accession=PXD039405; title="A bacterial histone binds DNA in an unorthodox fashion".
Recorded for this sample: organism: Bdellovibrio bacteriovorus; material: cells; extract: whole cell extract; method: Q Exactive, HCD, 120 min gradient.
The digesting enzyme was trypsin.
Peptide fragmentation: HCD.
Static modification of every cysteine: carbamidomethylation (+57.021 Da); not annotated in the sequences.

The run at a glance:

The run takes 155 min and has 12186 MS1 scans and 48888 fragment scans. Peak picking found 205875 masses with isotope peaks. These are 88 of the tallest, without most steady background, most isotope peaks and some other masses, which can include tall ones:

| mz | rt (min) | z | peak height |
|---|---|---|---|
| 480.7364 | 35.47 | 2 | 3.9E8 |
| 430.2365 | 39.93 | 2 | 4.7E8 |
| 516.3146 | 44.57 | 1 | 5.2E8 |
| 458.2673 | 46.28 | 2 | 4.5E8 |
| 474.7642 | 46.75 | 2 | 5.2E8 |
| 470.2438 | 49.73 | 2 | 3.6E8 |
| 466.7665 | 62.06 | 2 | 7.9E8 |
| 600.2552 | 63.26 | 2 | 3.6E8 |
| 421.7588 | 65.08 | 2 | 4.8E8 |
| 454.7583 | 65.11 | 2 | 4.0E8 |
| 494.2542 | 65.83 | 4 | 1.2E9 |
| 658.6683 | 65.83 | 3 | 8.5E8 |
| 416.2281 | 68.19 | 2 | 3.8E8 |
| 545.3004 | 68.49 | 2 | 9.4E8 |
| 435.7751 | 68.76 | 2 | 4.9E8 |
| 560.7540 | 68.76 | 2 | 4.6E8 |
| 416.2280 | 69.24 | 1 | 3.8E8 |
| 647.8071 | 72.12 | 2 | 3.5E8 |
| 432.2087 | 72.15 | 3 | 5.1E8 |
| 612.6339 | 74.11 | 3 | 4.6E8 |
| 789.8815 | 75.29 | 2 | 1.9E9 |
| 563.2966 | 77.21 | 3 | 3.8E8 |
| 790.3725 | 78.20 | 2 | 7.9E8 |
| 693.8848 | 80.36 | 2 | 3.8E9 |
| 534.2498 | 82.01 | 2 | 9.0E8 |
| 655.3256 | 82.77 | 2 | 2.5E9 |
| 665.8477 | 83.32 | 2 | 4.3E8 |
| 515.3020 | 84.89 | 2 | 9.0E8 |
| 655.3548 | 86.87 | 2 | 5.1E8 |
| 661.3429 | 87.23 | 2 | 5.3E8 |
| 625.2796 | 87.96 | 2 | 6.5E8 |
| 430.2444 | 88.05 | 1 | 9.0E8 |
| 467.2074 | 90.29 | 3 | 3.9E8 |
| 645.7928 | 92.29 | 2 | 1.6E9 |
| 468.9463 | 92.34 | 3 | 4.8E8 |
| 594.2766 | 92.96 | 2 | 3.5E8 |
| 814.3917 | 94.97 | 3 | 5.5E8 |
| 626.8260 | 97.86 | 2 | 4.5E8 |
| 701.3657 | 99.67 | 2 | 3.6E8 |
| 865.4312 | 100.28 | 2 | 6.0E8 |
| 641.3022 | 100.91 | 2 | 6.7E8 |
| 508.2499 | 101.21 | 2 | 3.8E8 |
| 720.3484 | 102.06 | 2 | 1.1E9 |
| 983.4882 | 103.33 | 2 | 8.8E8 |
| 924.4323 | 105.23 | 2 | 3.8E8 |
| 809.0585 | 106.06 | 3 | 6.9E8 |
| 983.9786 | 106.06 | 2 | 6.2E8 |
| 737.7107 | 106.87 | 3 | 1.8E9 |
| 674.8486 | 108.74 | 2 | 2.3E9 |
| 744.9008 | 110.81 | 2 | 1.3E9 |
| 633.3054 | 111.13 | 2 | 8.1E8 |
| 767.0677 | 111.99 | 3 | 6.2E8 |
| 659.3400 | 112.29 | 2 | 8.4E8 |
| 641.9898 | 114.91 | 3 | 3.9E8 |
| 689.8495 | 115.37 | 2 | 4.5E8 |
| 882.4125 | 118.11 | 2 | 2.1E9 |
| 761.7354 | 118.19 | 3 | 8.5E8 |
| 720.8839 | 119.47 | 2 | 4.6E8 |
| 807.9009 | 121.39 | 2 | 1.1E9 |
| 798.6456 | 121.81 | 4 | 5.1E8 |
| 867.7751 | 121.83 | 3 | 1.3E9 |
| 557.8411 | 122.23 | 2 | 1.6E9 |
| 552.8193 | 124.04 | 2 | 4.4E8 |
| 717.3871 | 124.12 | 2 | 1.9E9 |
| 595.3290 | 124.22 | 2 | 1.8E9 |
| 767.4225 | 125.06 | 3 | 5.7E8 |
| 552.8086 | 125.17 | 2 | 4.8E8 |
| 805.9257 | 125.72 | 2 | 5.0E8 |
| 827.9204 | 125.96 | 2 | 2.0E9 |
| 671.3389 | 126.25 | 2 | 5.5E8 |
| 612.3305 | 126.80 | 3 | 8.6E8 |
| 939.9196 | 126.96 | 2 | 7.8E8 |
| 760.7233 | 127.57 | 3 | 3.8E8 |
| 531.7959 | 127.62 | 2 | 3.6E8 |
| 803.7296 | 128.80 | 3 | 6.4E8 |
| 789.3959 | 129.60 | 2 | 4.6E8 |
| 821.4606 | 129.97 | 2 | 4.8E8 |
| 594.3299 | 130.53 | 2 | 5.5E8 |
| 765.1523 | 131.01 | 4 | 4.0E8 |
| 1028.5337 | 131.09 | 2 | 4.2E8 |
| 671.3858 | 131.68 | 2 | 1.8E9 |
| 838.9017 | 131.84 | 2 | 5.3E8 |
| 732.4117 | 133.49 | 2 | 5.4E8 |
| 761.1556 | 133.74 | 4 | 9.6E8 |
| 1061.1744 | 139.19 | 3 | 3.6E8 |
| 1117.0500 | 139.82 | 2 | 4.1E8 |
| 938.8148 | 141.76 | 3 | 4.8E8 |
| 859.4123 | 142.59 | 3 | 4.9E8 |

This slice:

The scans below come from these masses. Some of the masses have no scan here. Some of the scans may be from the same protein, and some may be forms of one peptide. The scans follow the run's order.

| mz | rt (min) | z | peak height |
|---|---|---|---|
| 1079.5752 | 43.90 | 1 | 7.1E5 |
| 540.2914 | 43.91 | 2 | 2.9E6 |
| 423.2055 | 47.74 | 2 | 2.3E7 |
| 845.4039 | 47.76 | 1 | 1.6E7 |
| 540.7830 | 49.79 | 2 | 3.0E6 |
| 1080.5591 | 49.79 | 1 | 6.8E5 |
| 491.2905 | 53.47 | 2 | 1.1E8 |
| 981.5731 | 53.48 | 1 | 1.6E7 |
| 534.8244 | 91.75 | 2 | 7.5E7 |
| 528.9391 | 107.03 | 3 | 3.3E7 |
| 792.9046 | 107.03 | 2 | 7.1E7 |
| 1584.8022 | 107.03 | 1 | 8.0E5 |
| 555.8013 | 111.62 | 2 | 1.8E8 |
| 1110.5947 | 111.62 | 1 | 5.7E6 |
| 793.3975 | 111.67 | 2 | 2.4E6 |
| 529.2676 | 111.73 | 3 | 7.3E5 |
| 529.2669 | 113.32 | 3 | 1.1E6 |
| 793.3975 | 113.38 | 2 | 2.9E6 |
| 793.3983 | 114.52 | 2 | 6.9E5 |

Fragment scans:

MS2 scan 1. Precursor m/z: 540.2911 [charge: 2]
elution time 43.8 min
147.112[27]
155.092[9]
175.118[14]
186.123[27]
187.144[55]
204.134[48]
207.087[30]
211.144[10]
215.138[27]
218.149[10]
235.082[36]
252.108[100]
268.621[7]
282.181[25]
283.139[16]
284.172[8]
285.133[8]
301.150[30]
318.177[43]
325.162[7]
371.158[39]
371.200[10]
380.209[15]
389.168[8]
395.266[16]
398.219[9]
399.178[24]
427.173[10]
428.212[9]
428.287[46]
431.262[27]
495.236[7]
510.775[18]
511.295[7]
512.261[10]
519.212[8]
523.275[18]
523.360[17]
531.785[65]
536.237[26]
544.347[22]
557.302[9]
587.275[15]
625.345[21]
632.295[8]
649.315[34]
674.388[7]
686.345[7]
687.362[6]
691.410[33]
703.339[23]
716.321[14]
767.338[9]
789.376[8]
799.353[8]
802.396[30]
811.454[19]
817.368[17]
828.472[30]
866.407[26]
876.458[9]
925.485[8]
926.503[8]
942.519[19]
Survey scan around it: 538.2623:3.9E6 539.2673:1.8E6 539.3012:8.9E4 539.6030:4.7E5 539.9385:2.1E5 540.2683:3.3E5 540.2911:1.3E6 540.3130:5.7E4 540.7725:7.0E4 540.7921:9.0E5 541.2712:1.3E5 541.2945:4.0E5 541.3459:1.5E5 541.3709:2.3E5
Peak labels: 147.11 -> y1 +K, 204.13 -> y2 +G, 318.18 -> y3 +N, 431.26 -> y4 +L, 544.35 -> y5 +L, 691.41 -> y6 +F, 828.47 -> y7 +H, 942.52 -> y8 +N, 252.11 -> b2 +HN, 389.17 -> b3 +H, 536.24 -> b4 +F, 268.62 -> b4++, 649.32 -> b5 +L, 325.16 -> b5++, 876.46 -> b7 +LN, 186.12 -> y2-H2O, 301.15 -> y3-NH3, 674.39 -> y6-NH3, 811.45 -> y7-NH3, 925.49 -> y8-NH3, 235.08 -> b2-NH3, 371.16 -> b3-H2O, 519.21 -> b4-NH3, 632.30 -> b5-NH3, 531.79 -> parent-NH3++, 285.13 -> int. HF, 398.22 -> int. HFL, 399.18 -> int. NHF, 512.26 -> int. NHFL
Peptide call: HNHFLLNGK
Probability correct: 0.99
Other possibilities: nothing close
From: Small ribosomal subunit protein uS4A (rpsD1, Q6MJ35)

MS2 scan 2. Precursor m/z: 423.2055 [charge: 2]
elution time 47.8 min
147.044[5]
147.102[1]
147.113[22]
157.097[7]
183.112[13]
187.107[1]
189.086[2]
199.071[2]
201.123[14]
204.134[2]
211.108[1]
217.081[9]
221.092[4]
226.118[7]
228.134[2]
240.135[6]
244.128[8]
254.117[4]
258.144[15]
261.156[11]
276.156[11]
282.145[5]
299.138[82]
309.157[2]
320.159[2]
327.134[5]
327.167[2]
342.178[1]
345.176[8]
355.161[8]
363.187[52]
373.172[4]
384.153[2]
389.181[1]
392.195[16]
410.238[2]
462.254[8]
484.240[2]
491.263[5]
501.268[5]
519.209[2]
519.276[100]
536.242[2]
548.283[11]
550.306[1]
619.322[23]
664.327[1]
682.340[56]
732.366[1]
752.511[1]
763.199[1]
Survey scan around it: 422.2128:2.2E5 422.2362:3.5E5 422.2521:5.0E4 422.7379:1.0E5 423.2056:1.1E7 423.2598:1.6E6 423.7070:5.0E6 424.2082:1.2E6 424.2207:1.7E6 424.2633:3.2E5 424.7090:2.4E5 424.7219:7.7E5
Peak labels: 147.11 -> y1 +K, 276.16 -> y2 +E, 363.19 -> y3 +S, 462.25 -> y4 +V, 519.28 -> y5 +G, 682.34 -> y6 +Y, 327.13 -> b2 +YY, 384.15 -> b3 +G, 258.14 -> y2-H2O, 345.18 -> y3-H2O, 501.27 -> y5-H2O, 664.33 -> y6-H2O, 299.14 -> a2, 157.10 -> int. GV, 187.11 -> int. VS, 189.09 -> int. SE-CO, 199.07 -> int. SE-H2O, 217.08 -> int. SE, 221.09 -> int. YG, 226.12 -> int. GVS-H2O, 244.13 -> int. GVS, 320.16 -> int. YGV, 373.17 -> int. GVSE
Peptide call: YYGVSEK
Probability correct: 0.99
Other possibilities: nothing close
From: Small ribosomal subunit protein uS4A (rpsD1, Q6MJ35)

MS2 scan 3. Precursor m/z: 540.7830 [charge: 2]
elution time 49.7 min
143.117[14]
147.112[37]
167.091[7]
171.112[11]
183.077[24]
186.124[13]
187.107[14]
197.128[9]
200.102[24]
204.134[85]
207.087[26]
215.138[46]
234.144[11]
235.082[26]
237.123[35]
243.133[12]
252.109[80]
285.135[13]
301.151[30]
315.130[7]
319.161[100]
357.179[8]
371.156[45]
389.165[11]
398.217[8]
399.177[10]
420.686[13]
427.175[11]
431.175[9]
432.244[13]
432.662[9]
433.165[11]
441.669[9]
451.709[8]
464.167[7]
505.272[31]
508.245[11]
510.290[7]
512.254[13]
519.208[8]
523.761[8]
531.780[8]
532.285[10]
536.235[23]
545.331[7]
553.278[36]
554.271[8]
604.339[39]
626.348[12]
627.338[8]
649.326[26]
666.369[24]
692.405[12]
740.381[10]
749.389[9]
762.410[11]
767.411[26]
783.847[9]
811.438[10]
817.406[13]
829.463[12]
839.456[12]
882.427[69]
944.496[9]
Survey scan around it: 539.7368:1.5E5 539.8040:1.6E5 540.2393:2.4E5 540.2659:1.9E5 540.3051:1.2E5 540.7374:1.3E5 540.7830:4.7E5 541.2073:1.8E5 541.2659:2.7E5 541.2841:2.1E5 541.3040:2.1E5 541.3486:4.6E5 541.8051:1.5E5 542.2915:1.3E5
Relative to scan 1, the neutral mass is about 0.98 Da heavier. Shared peaks include that scan's b2, b3, b4, b5, y1 and y2. Moved by the same mass: scan 1's y3 to 319.16, y4 to 432.24, y5 to 545.33, y6 to 692.41, y7 to 829.46.
Peak labels: 147.11 -> y1 +K, 204.13 -> y2 +G, 319.16 -> y3 +N[+0.9840], 432.24 -> y4 +L, 545.33 -> y5 +L, 692.41 -> y6 +F, 829.46 -> y7 +H, 252.11 -> b2 +HN, 389.17 -> b3 +H, 536.24 -> b4 +F, 649.33 -> b5 +L, 762.41 -> b6 +L, 186.12 -> y2-H2O, 187.11 -> y2-NH3, 301.15 -> y3-H2O, 235.08 -> b2-NH3, 371.16 -> b3-H2O, 519.21 -> b4-NH3, 531.78 -> parent-H2O++, 285.14 -> int. HF, 398.22 -> int. HFL, 399.18 -> int. NHF, 532.29 -> parent-H2O++ isotope
Peptide call: HNHFLLN[+0.9840]GK
Probability correct: 0.99
Other possibilities: nothing close
From: Small ribosomal subunit protein uS4A (rpsD1, Q6MJ35)

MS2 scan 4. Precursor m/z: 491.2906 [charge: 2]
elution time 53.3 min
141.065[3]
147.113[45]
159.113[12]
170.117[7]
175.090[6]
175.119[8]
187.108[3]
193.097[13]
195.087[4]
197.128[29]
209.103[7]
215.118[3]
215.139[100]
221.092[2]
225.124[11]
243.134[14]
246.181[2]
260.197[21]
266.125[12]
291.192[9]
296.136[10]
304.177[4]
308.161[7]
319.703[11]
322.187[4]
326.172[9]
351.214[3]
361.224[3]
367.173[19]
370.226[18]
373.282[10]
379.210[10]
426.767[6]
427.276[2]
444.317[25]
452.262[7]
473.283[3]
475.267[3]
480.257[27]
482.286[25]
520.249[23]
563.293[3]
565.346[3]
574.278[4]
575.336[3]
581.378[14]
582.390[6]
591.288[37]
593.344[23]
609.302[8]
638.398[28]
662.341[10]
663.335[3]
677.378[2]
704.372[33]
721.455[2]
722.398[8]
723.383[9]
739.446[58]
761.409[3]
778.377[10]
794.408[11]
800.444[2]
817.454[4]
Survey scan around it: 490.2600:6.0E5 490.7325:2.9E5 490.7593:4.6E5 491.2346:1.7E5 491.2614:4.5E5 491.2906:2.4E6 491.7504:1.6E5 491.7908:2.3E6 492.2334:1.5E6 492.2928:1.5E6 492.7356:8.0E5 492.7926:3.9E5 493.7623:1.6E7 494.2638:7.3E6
Peak labels: 147.11 -> y1 +K, 260.20 -> y2 +L, 373.28 -> y3 +L, 444.32 -> y4 +A, 581.38 -> y5 +H, 291.19 -> y5++, 638.40 -> y6 +G, 319.70 -> y6++, 739.45 -> y7 +T, 370.23 -> y7++, 426.77 -> y8++ +L, 243.13 -> b2 +EL, 609.30 -> b6, 361.22 -> y7-H2O++, 225.12 -> b2-H2O, 326.17 -> b3-H2O, 520.25 -> b5-H2O, 591.29 -> b6-H2O, 704.37 -> b7-H2O, 817.45 -> b8-H2O, 215.14 -> a2, 482.29 -> parent-H2O++, 195.09 -> int. GH, 209.10 -> int. HA, 266.13 -> int. GHA, 296.14 -> int. TGH, 322.19 -> int. HAL, 367.17 -> int. TGHA, 379.21 -> int. GHAL
Peptide call: ELTGHALLK
Probability correct: 0.99
Other possibilities: nothing close
From: Small ribosomal subunit protein uS4A (rpsD1, Q6MJ35)

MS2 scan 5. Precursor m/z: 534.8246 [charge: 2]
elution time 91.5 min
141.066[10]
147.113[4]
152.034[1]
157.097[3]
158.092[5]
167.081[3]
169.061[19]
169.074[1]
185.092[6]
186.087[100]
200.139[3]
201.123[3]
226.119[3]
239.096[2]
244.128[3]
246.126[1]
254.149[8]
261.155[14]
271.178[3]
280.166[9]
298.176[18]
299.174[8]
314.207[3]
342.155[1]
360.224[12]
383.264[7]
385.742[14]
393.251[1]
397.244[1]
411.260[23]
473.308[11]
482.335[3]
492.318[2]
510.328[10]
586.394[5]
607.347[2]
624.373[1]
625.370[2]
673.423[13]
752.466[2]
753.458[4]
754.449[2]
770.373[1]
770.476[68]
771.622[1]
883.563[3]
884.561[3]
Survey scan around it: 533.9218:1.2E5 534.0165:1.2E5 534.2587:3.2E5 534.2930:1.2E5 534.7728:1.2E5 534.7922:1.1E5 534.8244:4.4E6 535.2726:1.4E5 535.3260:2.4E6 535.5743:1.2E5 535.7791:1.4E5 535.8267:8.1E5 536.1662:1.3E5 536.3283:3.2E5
Peak labels: 147.11 -> y1 +K, 261.16 -> y2 +N, 360.22 -> y3 +V, 473.31 -> y4 +L, 586.39 -> y5 +I, 673.42 -> y6 +S, 770.48 -> y7 +P, 385.74 -> y7++, 883.56 -> y8 +I, 186.09 -> b2 +AN, 299.17 -> b3 +I, 244.13 -> y2-NH3, 752.47 -> y7-H2O, 169.06 -> b2-NH3, 158.09 -> a2, 271.18 -> a3, 157.10 -> int. PS-CO, 167.08 -> int. PS-H2O, 185.09 -> int. PS, 201.12 -> int. SI, 280.17 -> int. IPS-H2O, 298.18 -> int. IPS, 314.21 -> int. SIL, 411.26 -> int. IPSI, 510.33 -> int. PSILV, 624.37 -> int. PSILVN, 884.56 -> y8 isotope
Peptide call: ANIPSILVNK
Probability correct: 0.70
Other possibilities: ANIPSIIVNK 0.25
From: Small ribosomal subunit protein uS4A (rpsD1, Q6MJ35)

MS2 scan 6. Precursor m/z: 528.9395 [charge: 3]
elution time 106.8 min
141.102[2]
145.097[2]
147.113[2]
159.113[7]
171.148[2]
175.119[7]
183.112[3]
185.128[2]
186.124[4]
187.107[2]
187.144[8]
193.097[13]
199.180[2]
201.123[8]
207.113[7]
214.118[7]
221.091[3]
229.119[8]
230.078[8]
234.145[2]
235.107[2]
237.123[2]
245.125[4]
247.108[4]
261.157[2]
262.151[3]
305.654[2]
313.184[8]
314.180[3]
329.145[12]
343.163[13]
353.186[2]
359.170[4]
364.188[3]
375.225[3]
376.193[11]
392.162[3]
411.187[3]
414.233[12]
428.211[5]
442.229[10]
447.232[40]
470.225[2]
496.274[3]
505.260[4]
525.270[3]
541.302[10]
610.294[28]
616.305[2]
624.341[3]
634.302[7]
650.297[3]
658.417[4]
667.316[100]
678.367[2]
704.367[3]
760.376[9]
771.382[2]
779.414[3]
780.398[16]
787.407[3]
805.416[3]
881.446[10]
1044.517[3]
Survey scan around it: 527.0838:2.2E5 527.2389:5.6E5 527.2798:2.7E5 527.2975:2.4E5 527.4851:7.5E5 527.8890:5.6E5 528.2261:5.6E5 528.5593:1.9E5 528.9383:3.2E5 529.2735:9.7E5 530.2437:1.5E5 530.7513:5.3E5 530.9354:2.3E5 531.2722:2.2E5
Peak labels: 175.12 -> y1 +R, 262.15 -> y2 +S, 376.19 -> y3 +N, 447.23 -> y4 +A, 610.29 -> y5 +Y, 305.65 -> y5++, 667.32 -> y6 +G, 780.40 -> y7 +L, 881.45 -> y8 +T, 1044.52 -> y9 +Y, 229.12 -> b2 +LD, 343.16 -> b3 +N, 442.23 -> b4 +V, 541.30 -> b5 +V, 704.37 -> b6 +Y, 805.42 -> b7 +T, 245.13 -> y2-NH3, 359.17 -> y3-NH3, 650.30 -> y6-NH3, 787.41 -> b7-H2O, 201.12 -> a2, 414.23 -> a4, 186.12 -> int. NV-CO, 193.10 -> int. GY-CO, 207.11 -> int. YA-CO, 214.12 -> int. NV, 221.09 -> int. GY, 230.08 -> int. DN, 235.11 -> int. YA, 329.15 -> int. DNV, 364.19 -> int. VYT, 428.21 -> int. DNVV
Peptide call: LDNVVYTLGYANSR
Probability correct: 0.99
Other possibilities: nothing close
From: Small ribosomal subunit protein uS4A (rpsD1, Q6MJ35)

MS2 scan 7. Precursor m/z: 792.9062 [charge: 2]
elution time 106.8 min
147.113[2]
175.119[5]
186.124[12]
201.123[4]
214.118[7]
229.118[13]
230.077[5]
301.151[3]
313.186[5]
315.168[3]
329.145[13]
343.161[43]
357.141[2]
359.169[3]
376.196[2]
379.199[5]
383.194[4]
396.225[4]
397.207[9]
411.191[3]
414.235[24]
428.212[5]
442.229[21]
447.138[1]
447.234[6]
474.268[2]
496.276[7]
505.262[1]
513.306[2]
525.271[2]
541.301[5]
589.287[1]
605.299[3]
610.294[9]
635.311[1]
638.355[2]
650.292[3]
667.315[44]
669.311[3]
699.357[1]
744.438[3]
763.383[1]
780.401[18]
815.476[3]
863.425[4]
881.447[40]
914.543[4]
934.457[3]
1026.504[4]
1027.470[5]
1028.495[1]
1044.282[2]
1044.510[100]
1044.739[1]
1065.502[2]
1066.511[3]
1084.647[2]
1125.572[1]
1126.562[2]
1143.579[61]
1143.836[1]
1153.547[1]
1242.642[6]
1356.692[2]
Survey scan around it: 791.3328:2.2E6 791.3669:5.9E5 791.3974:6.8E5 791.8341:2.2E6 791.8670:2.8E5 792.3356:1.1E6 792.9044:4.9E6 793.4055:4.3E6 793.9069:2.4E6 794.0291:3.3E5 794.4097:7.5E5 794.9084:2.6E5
Same neutral mass as scan 6, at another charge and at about the same time. The peaks in common include scan 6's y1, y3, y4, y5, y6, y7, y8 and y9.
Peak labels: 175.12 -> y1 +R, 376.20 -> y3 +NS, 447.23 -> y4 +A, 610.29 -> y5 +Y, 667.32 -> y6 +G, 780.40 -> y7 +L, 881.45 -> y8 +T, 1044.51 -> y9 +Y, 1143.58 -> y10 +V, 1242.64 -> y11 +V, 1356.69 -> y12 +N, 229.12 -> b2 +LD, 343.16 -> b3 +N, 442.23 -> b4 +V, 541.30 -> b5 +V, 359.17 -> y3-NH3, 650.29 -> y6-NH3, 1026.50 -> y9-H2O, 1125.57 -> y10-H2O, 1126.56 -> y10-NH3, 201.12 -> a2, 315.17 -> a3, 414.24 -> a4, 513.31 -> a5, 186.12 -> int. NV-CO, 214.12 -> int. NV, 230.08 -> int. DN, 313.19 -> int. NVV, 329.15 -> int. DNV, 428.21 -> int. DNVV
Peptide call: LDNVVYTLGYANSR
Probability correct: 0.99
Other possibilities: nothing close
From: Small ribosomal subunit protein uS4A (rpsD1, Q6MJ35)

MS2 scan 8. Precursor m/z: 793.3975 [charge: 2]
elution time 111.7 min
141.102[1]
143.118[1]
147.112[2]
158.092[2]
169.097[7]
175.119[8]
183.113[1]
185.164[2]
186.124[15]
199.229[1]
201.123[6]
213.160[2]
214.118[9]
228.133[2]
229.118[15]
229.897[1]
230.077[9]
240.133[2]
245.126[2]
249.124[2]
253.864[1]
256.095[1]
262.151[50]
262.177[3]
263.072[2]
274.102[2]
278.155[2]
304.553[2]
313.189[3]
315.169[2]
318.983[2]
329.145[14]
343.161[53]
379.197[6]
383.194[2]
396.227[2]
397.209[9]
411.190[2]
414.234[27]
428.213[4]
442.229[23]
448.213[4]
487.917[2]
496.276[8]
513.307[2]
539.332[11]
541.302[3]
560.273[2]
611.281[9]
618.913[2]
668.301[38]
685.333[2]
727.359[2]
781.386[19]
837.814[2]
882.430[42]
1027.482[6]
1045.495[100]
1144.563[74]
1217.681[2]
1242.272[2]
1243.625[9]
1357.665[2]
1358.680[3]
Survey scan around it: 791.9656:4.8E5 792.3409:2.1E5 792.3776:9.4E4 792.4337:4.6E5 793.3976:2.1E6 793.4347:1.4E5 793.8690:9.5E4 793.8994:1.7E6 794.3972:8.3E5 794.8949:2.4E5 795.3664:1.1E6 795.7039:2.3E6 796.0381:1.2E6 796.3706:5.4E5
Against scan 7, this peptide measures about 0.98 Da heavier. Recurring here: that scan's b2, b3, b4, b5 and y1. Moved by the same mass: that scan's y4 to 448.21, y5 to 611.28, y6 to 668.30, y7 to 781.39, y8 to 882.43.
Peak labels: 175.12 -> y1 +R, 262.15 -> y2 +S, 448.21 -> y4 +AN[+0.9840], 611.28 -> y5 +Y, 668.30 -> y6 +G, 781.39 -> y7 +L, 882.43 -> y8 +T, 1045.50 -> y9 +Y, 1144.56 -> y10 +V, 1243.63 -> y11 +V, 1357.67 -> y12 +N, 229.12 -> b2 +LD, 343.16 -> b3 +N, 442.23 -> b4 +V, 541.30 -> b5 +V, 158.09 -> y1-NH3, 245.13 -> y2-NH3, 1027.48 -> y9-H2O, 201.12 -> a2, 315.17 -> a3, 414.23 -> a4, 186.12 -> int. NV-CO, 214.12 -> int. NV, 230.08 -> int. DN, 256.10 -> int. AN[+0.9840]S-H2O, 274.10 -> int. AN[+0.9840]S, 313.19 -> int. NVV, 329.15 -> int. DNV, 428.21 -> int. DNVV, 1358.68 -> y12 isotope
Peptide call: LDNVVYTLGYAN[+0.9840]SR
Probability correct: 0.99
Other possibilities: nothing close
From: Small ribosomal subunit protein uS4A (rpsD1, Q6MJ35)

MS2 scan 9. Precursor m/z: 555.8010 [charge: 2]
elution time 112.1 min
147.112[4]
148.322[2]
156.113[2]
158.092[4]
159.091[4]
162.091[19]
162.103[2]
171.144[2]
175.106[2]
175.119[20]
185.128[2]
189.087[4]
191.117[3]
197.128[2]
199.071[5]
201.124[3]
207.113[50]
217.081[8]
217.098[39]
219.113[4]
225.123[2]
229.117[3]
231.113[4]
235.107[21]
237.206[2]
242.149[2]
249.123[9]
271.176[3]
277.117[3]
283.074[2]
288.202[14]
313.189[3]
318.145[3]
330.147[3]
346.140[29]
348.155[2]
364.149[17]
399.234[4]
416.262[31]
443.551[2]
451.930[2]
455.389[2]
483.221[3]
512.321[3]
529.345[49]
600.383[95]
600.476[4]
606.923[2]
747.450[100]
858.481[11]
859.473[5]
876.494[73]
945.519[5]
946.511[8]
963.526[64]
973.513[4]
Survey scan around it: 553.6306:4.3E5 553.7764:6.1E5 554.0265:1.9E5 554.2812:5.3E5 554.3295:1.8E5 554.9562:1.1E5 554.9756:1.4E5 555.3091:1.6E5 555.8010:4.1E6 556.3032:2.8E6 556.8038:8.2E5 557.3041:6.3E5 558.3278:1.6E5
Peak labels: 175.12 -> y1 +R, 288.20 -> y2 +L, 416.26 -> y3 +Q, 529.35 -> y4 +L, 600.38 -> y5 +A, 747.45 -> y6 +F, 876.49 -> y7 +E, 963.53 -> y8 +S, 235.11 -> b2 +FS, 364.15 -> b3 +E, 158.09 -> y1-NH3, 271.18 -> y2-NH3, 399.23 -> y3-NH3, 512.32 -> y4-NH3, 858.48 -> y7-H2O, 859.47 -> y7-NH3, 945.52 -> y8-H2O, 217.10 -> b2-H2O, 346.14 -> b3-H2O, 207.11 -> a2, 185.13 -> int. AL, 189.09 -> int. SE-CO, 191.12 -> int. FA-CO, 199.07 -> int. SE-H2O, 217.08 -> int. SE, 219.11 -> int. FA, 242.15 -> int. LQ, 249.12 -> int. EF-CO, 277.12 -> int. EF, 313.19 -> int. ALQ, 330.15 -> int. EFA-H2O, 348.16 -> int. EFA
Peptide call: FSEFALQLR
Probability correct: 0.99
Other possibilities: nothing close
From: Small ribosomal subunit protein uS4A (rpsD1, Q6MJ35)

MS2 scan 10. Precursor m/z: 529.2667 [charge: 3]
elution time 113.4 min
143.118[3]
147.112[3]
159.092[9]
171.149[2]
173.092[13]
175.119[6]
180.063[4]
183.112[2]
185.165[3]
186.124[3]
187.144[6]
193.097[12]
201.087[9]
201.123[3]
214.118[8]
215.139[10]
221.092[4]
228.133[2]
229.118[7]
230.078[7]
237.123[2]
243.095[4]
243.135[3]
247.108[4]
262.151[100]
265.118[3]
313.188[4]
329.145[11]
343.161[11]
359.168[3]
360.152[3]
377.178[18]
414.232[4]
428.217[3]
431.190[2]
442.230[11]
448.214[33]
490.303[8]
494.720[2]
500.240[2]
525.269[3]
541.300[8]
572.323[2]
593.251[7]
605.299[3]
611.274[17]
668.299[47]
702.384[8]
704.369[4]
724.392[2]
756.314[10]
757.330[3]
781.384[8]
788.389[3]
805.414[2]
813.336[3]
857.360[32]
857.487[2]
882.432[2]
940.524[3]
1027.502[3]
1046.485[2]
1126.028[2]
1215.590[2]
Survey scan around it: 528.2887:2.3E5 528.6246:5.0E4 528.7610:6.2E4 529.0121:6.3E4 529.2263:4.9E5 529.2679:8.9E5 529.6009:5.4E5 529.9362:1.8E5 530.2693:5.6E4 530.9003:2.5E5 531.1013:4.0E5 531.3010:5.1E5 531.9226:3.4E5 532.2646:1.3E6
The same neutral mass as scan 8, in a different charge state, but 2 min later. Shared peaks include that scan's b5, y1, y2, y4, y5, y6, y7 and y8.
Peak labels: 175.12 -> y1 +R, 262.15 -> y2 +S, 377.18 -> y3 +N[+0.9840], 448.21 -> y4 +A, 611.27 -> y5 +Y, 668.30 -> y6 +G, 781.38 -> y7 +L, 882.43 -> y8 +T, 229.12 -> b2 +LD, 343.16 -> b3 +N, 442.23 -> b4 +V, 541.30 -> b5 +V, 805.41 -> b7 +YT, 359.17 -> y3-H2O, 360.15 -> y3-NH3, 431.19 -> y4-NH3, 788.39 -> b7-NH3, 201.12 -> a2, 414.23 -> a4, 186.12 -> int. NV-CO, 187.14 -> int. TL-CO, 193.10 -> int. GY-CO, 214.12 -> int. NV, 215.14 -> int. TL, 221.09 -> int. GY, 230.08 -> int. DN, 237.12 -> int. YT-CO, 247.11 -> int. YT-H2O, 265.12 -> int. YT, 313.19 -> int. NVV, 329.15 -> int. DNV, 428.22 -> int. DNVV
Peptide call: LDNVVYTLGYAN[+0.9840]SR
Probability correct: 0.99
Other possibilities: nothing close
From: Small ribosomal subunit protein uS4A (rpsD1, Q6MJ35)

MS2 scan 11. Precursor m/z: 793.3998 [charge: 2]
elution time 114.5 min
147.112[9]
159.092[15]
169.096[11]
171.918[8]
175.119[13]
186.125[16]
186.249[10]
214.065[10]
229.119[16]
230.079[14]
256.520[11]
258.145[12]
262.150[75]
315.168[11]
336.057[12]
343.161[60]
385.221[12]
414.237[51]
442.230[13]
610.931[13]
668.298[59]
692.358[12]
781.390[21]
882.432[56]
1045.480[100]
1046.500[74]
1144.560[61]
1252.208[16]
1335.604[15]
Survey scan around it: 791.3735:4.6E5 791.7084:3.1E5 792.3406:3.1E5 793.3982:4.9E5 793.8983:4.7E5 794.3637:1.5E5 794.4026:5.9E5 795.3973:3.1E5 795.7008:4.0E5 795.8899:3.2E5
The same precursor as scan 8, but 3 min later. Shared peaks include scan 8's b4, y1, y2, y6, y7, y8, y9 and y10.
Peak labels: 175.12 -> y1 +R, 262.15 -> y2 +S, 668.30 -> y6, 781.39 -> y7 +L, 882.43 -> y8 +T, 1045.48 -> y9 +Y, 1144.56 -> y10 +V, 229.12 -> b2 +LD, 343.16 -> b3 +N, 442.23 -> b4 +V, 315.17 -> a3, 414.24 -> a4, 230.08 -> int. DN
Peptide call: LDNVVYTLGYAN[+0.9840]SR
Probability correct: 0.98
Other possibilities: nothing close
From: Small ribosomal subunit protein uS4A (rpsD1, Q6MJ35)

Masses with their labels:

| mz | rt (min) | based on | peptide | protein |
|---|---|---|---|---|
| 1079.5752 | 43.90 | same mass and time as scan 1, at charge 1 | HNHFLLNGK | rpsD1 |
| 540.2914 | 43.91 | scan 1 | HNHFLLNGK | rpsD1 |
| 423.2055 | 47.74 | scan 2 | YYGVSEK | rpsD1 |
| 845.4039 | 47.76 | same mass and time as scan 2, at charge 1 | YYGVSEK | rpsD1 |
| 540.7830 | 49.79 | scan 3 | HNHFLLN[+0.9840]GK | rpsD1 |
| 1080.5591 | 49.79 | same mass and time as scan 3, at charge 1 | HNHFLLN[+0.9840]GK | rpsD1 |
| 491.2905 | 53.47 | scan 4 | ELTGHALLK | rpsD1 |
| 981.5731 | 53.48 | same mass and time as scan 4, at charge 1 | ELTGHALLK | rpsD1 |
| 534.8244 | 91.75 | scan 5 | ANIPSILVNK (I or L uncertain) | rpsD1 |
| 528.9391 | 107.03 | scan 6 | LDNVVYTLGYANSR | rpsD1 |
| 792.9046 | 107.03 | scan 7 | LDNVVYTLGYANSR | rpsD1 |
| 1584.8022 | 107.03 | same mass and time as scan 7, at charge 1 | LDNVVYTLGYANSR | rpsD1 |
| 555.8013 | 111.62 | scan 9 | FSEFALQLR | rpsD1 |
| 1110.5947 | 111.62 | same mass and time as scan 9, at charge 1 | FSEFALQLR | rpsD1 |
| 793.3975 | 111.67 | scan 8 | LDNVVYTLGYAN[+0.9840]SR | rpsD1 |
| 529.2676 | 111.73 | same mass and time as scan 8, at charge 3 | LDNVVYTLGYAN[+0.9840]SR | rpsD1 |
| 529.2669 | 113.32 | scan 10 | LDNVVYTLGYAN[+0.9840]SR | rpsD1 |
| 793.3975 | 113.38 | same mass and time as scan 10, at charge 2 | LDNVVYTLGYAN[+0.9840]SR | rpsD1 |
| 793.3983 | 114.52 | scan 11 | LDNVVYTLGYAN[+0.9840]SR | rpsD1 |

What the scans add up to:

- Scans 1, 2, 3, 4, 5, 6, 7, 8, 9, 10 and 11: 6 peptides of Small ribosomal subunit protein uS4A (rpsD1, Q6MJ35). These scans cover residues 50-58, 66-72, 86-94, 100-113, 122-130 and 132-141 of its 208 residues.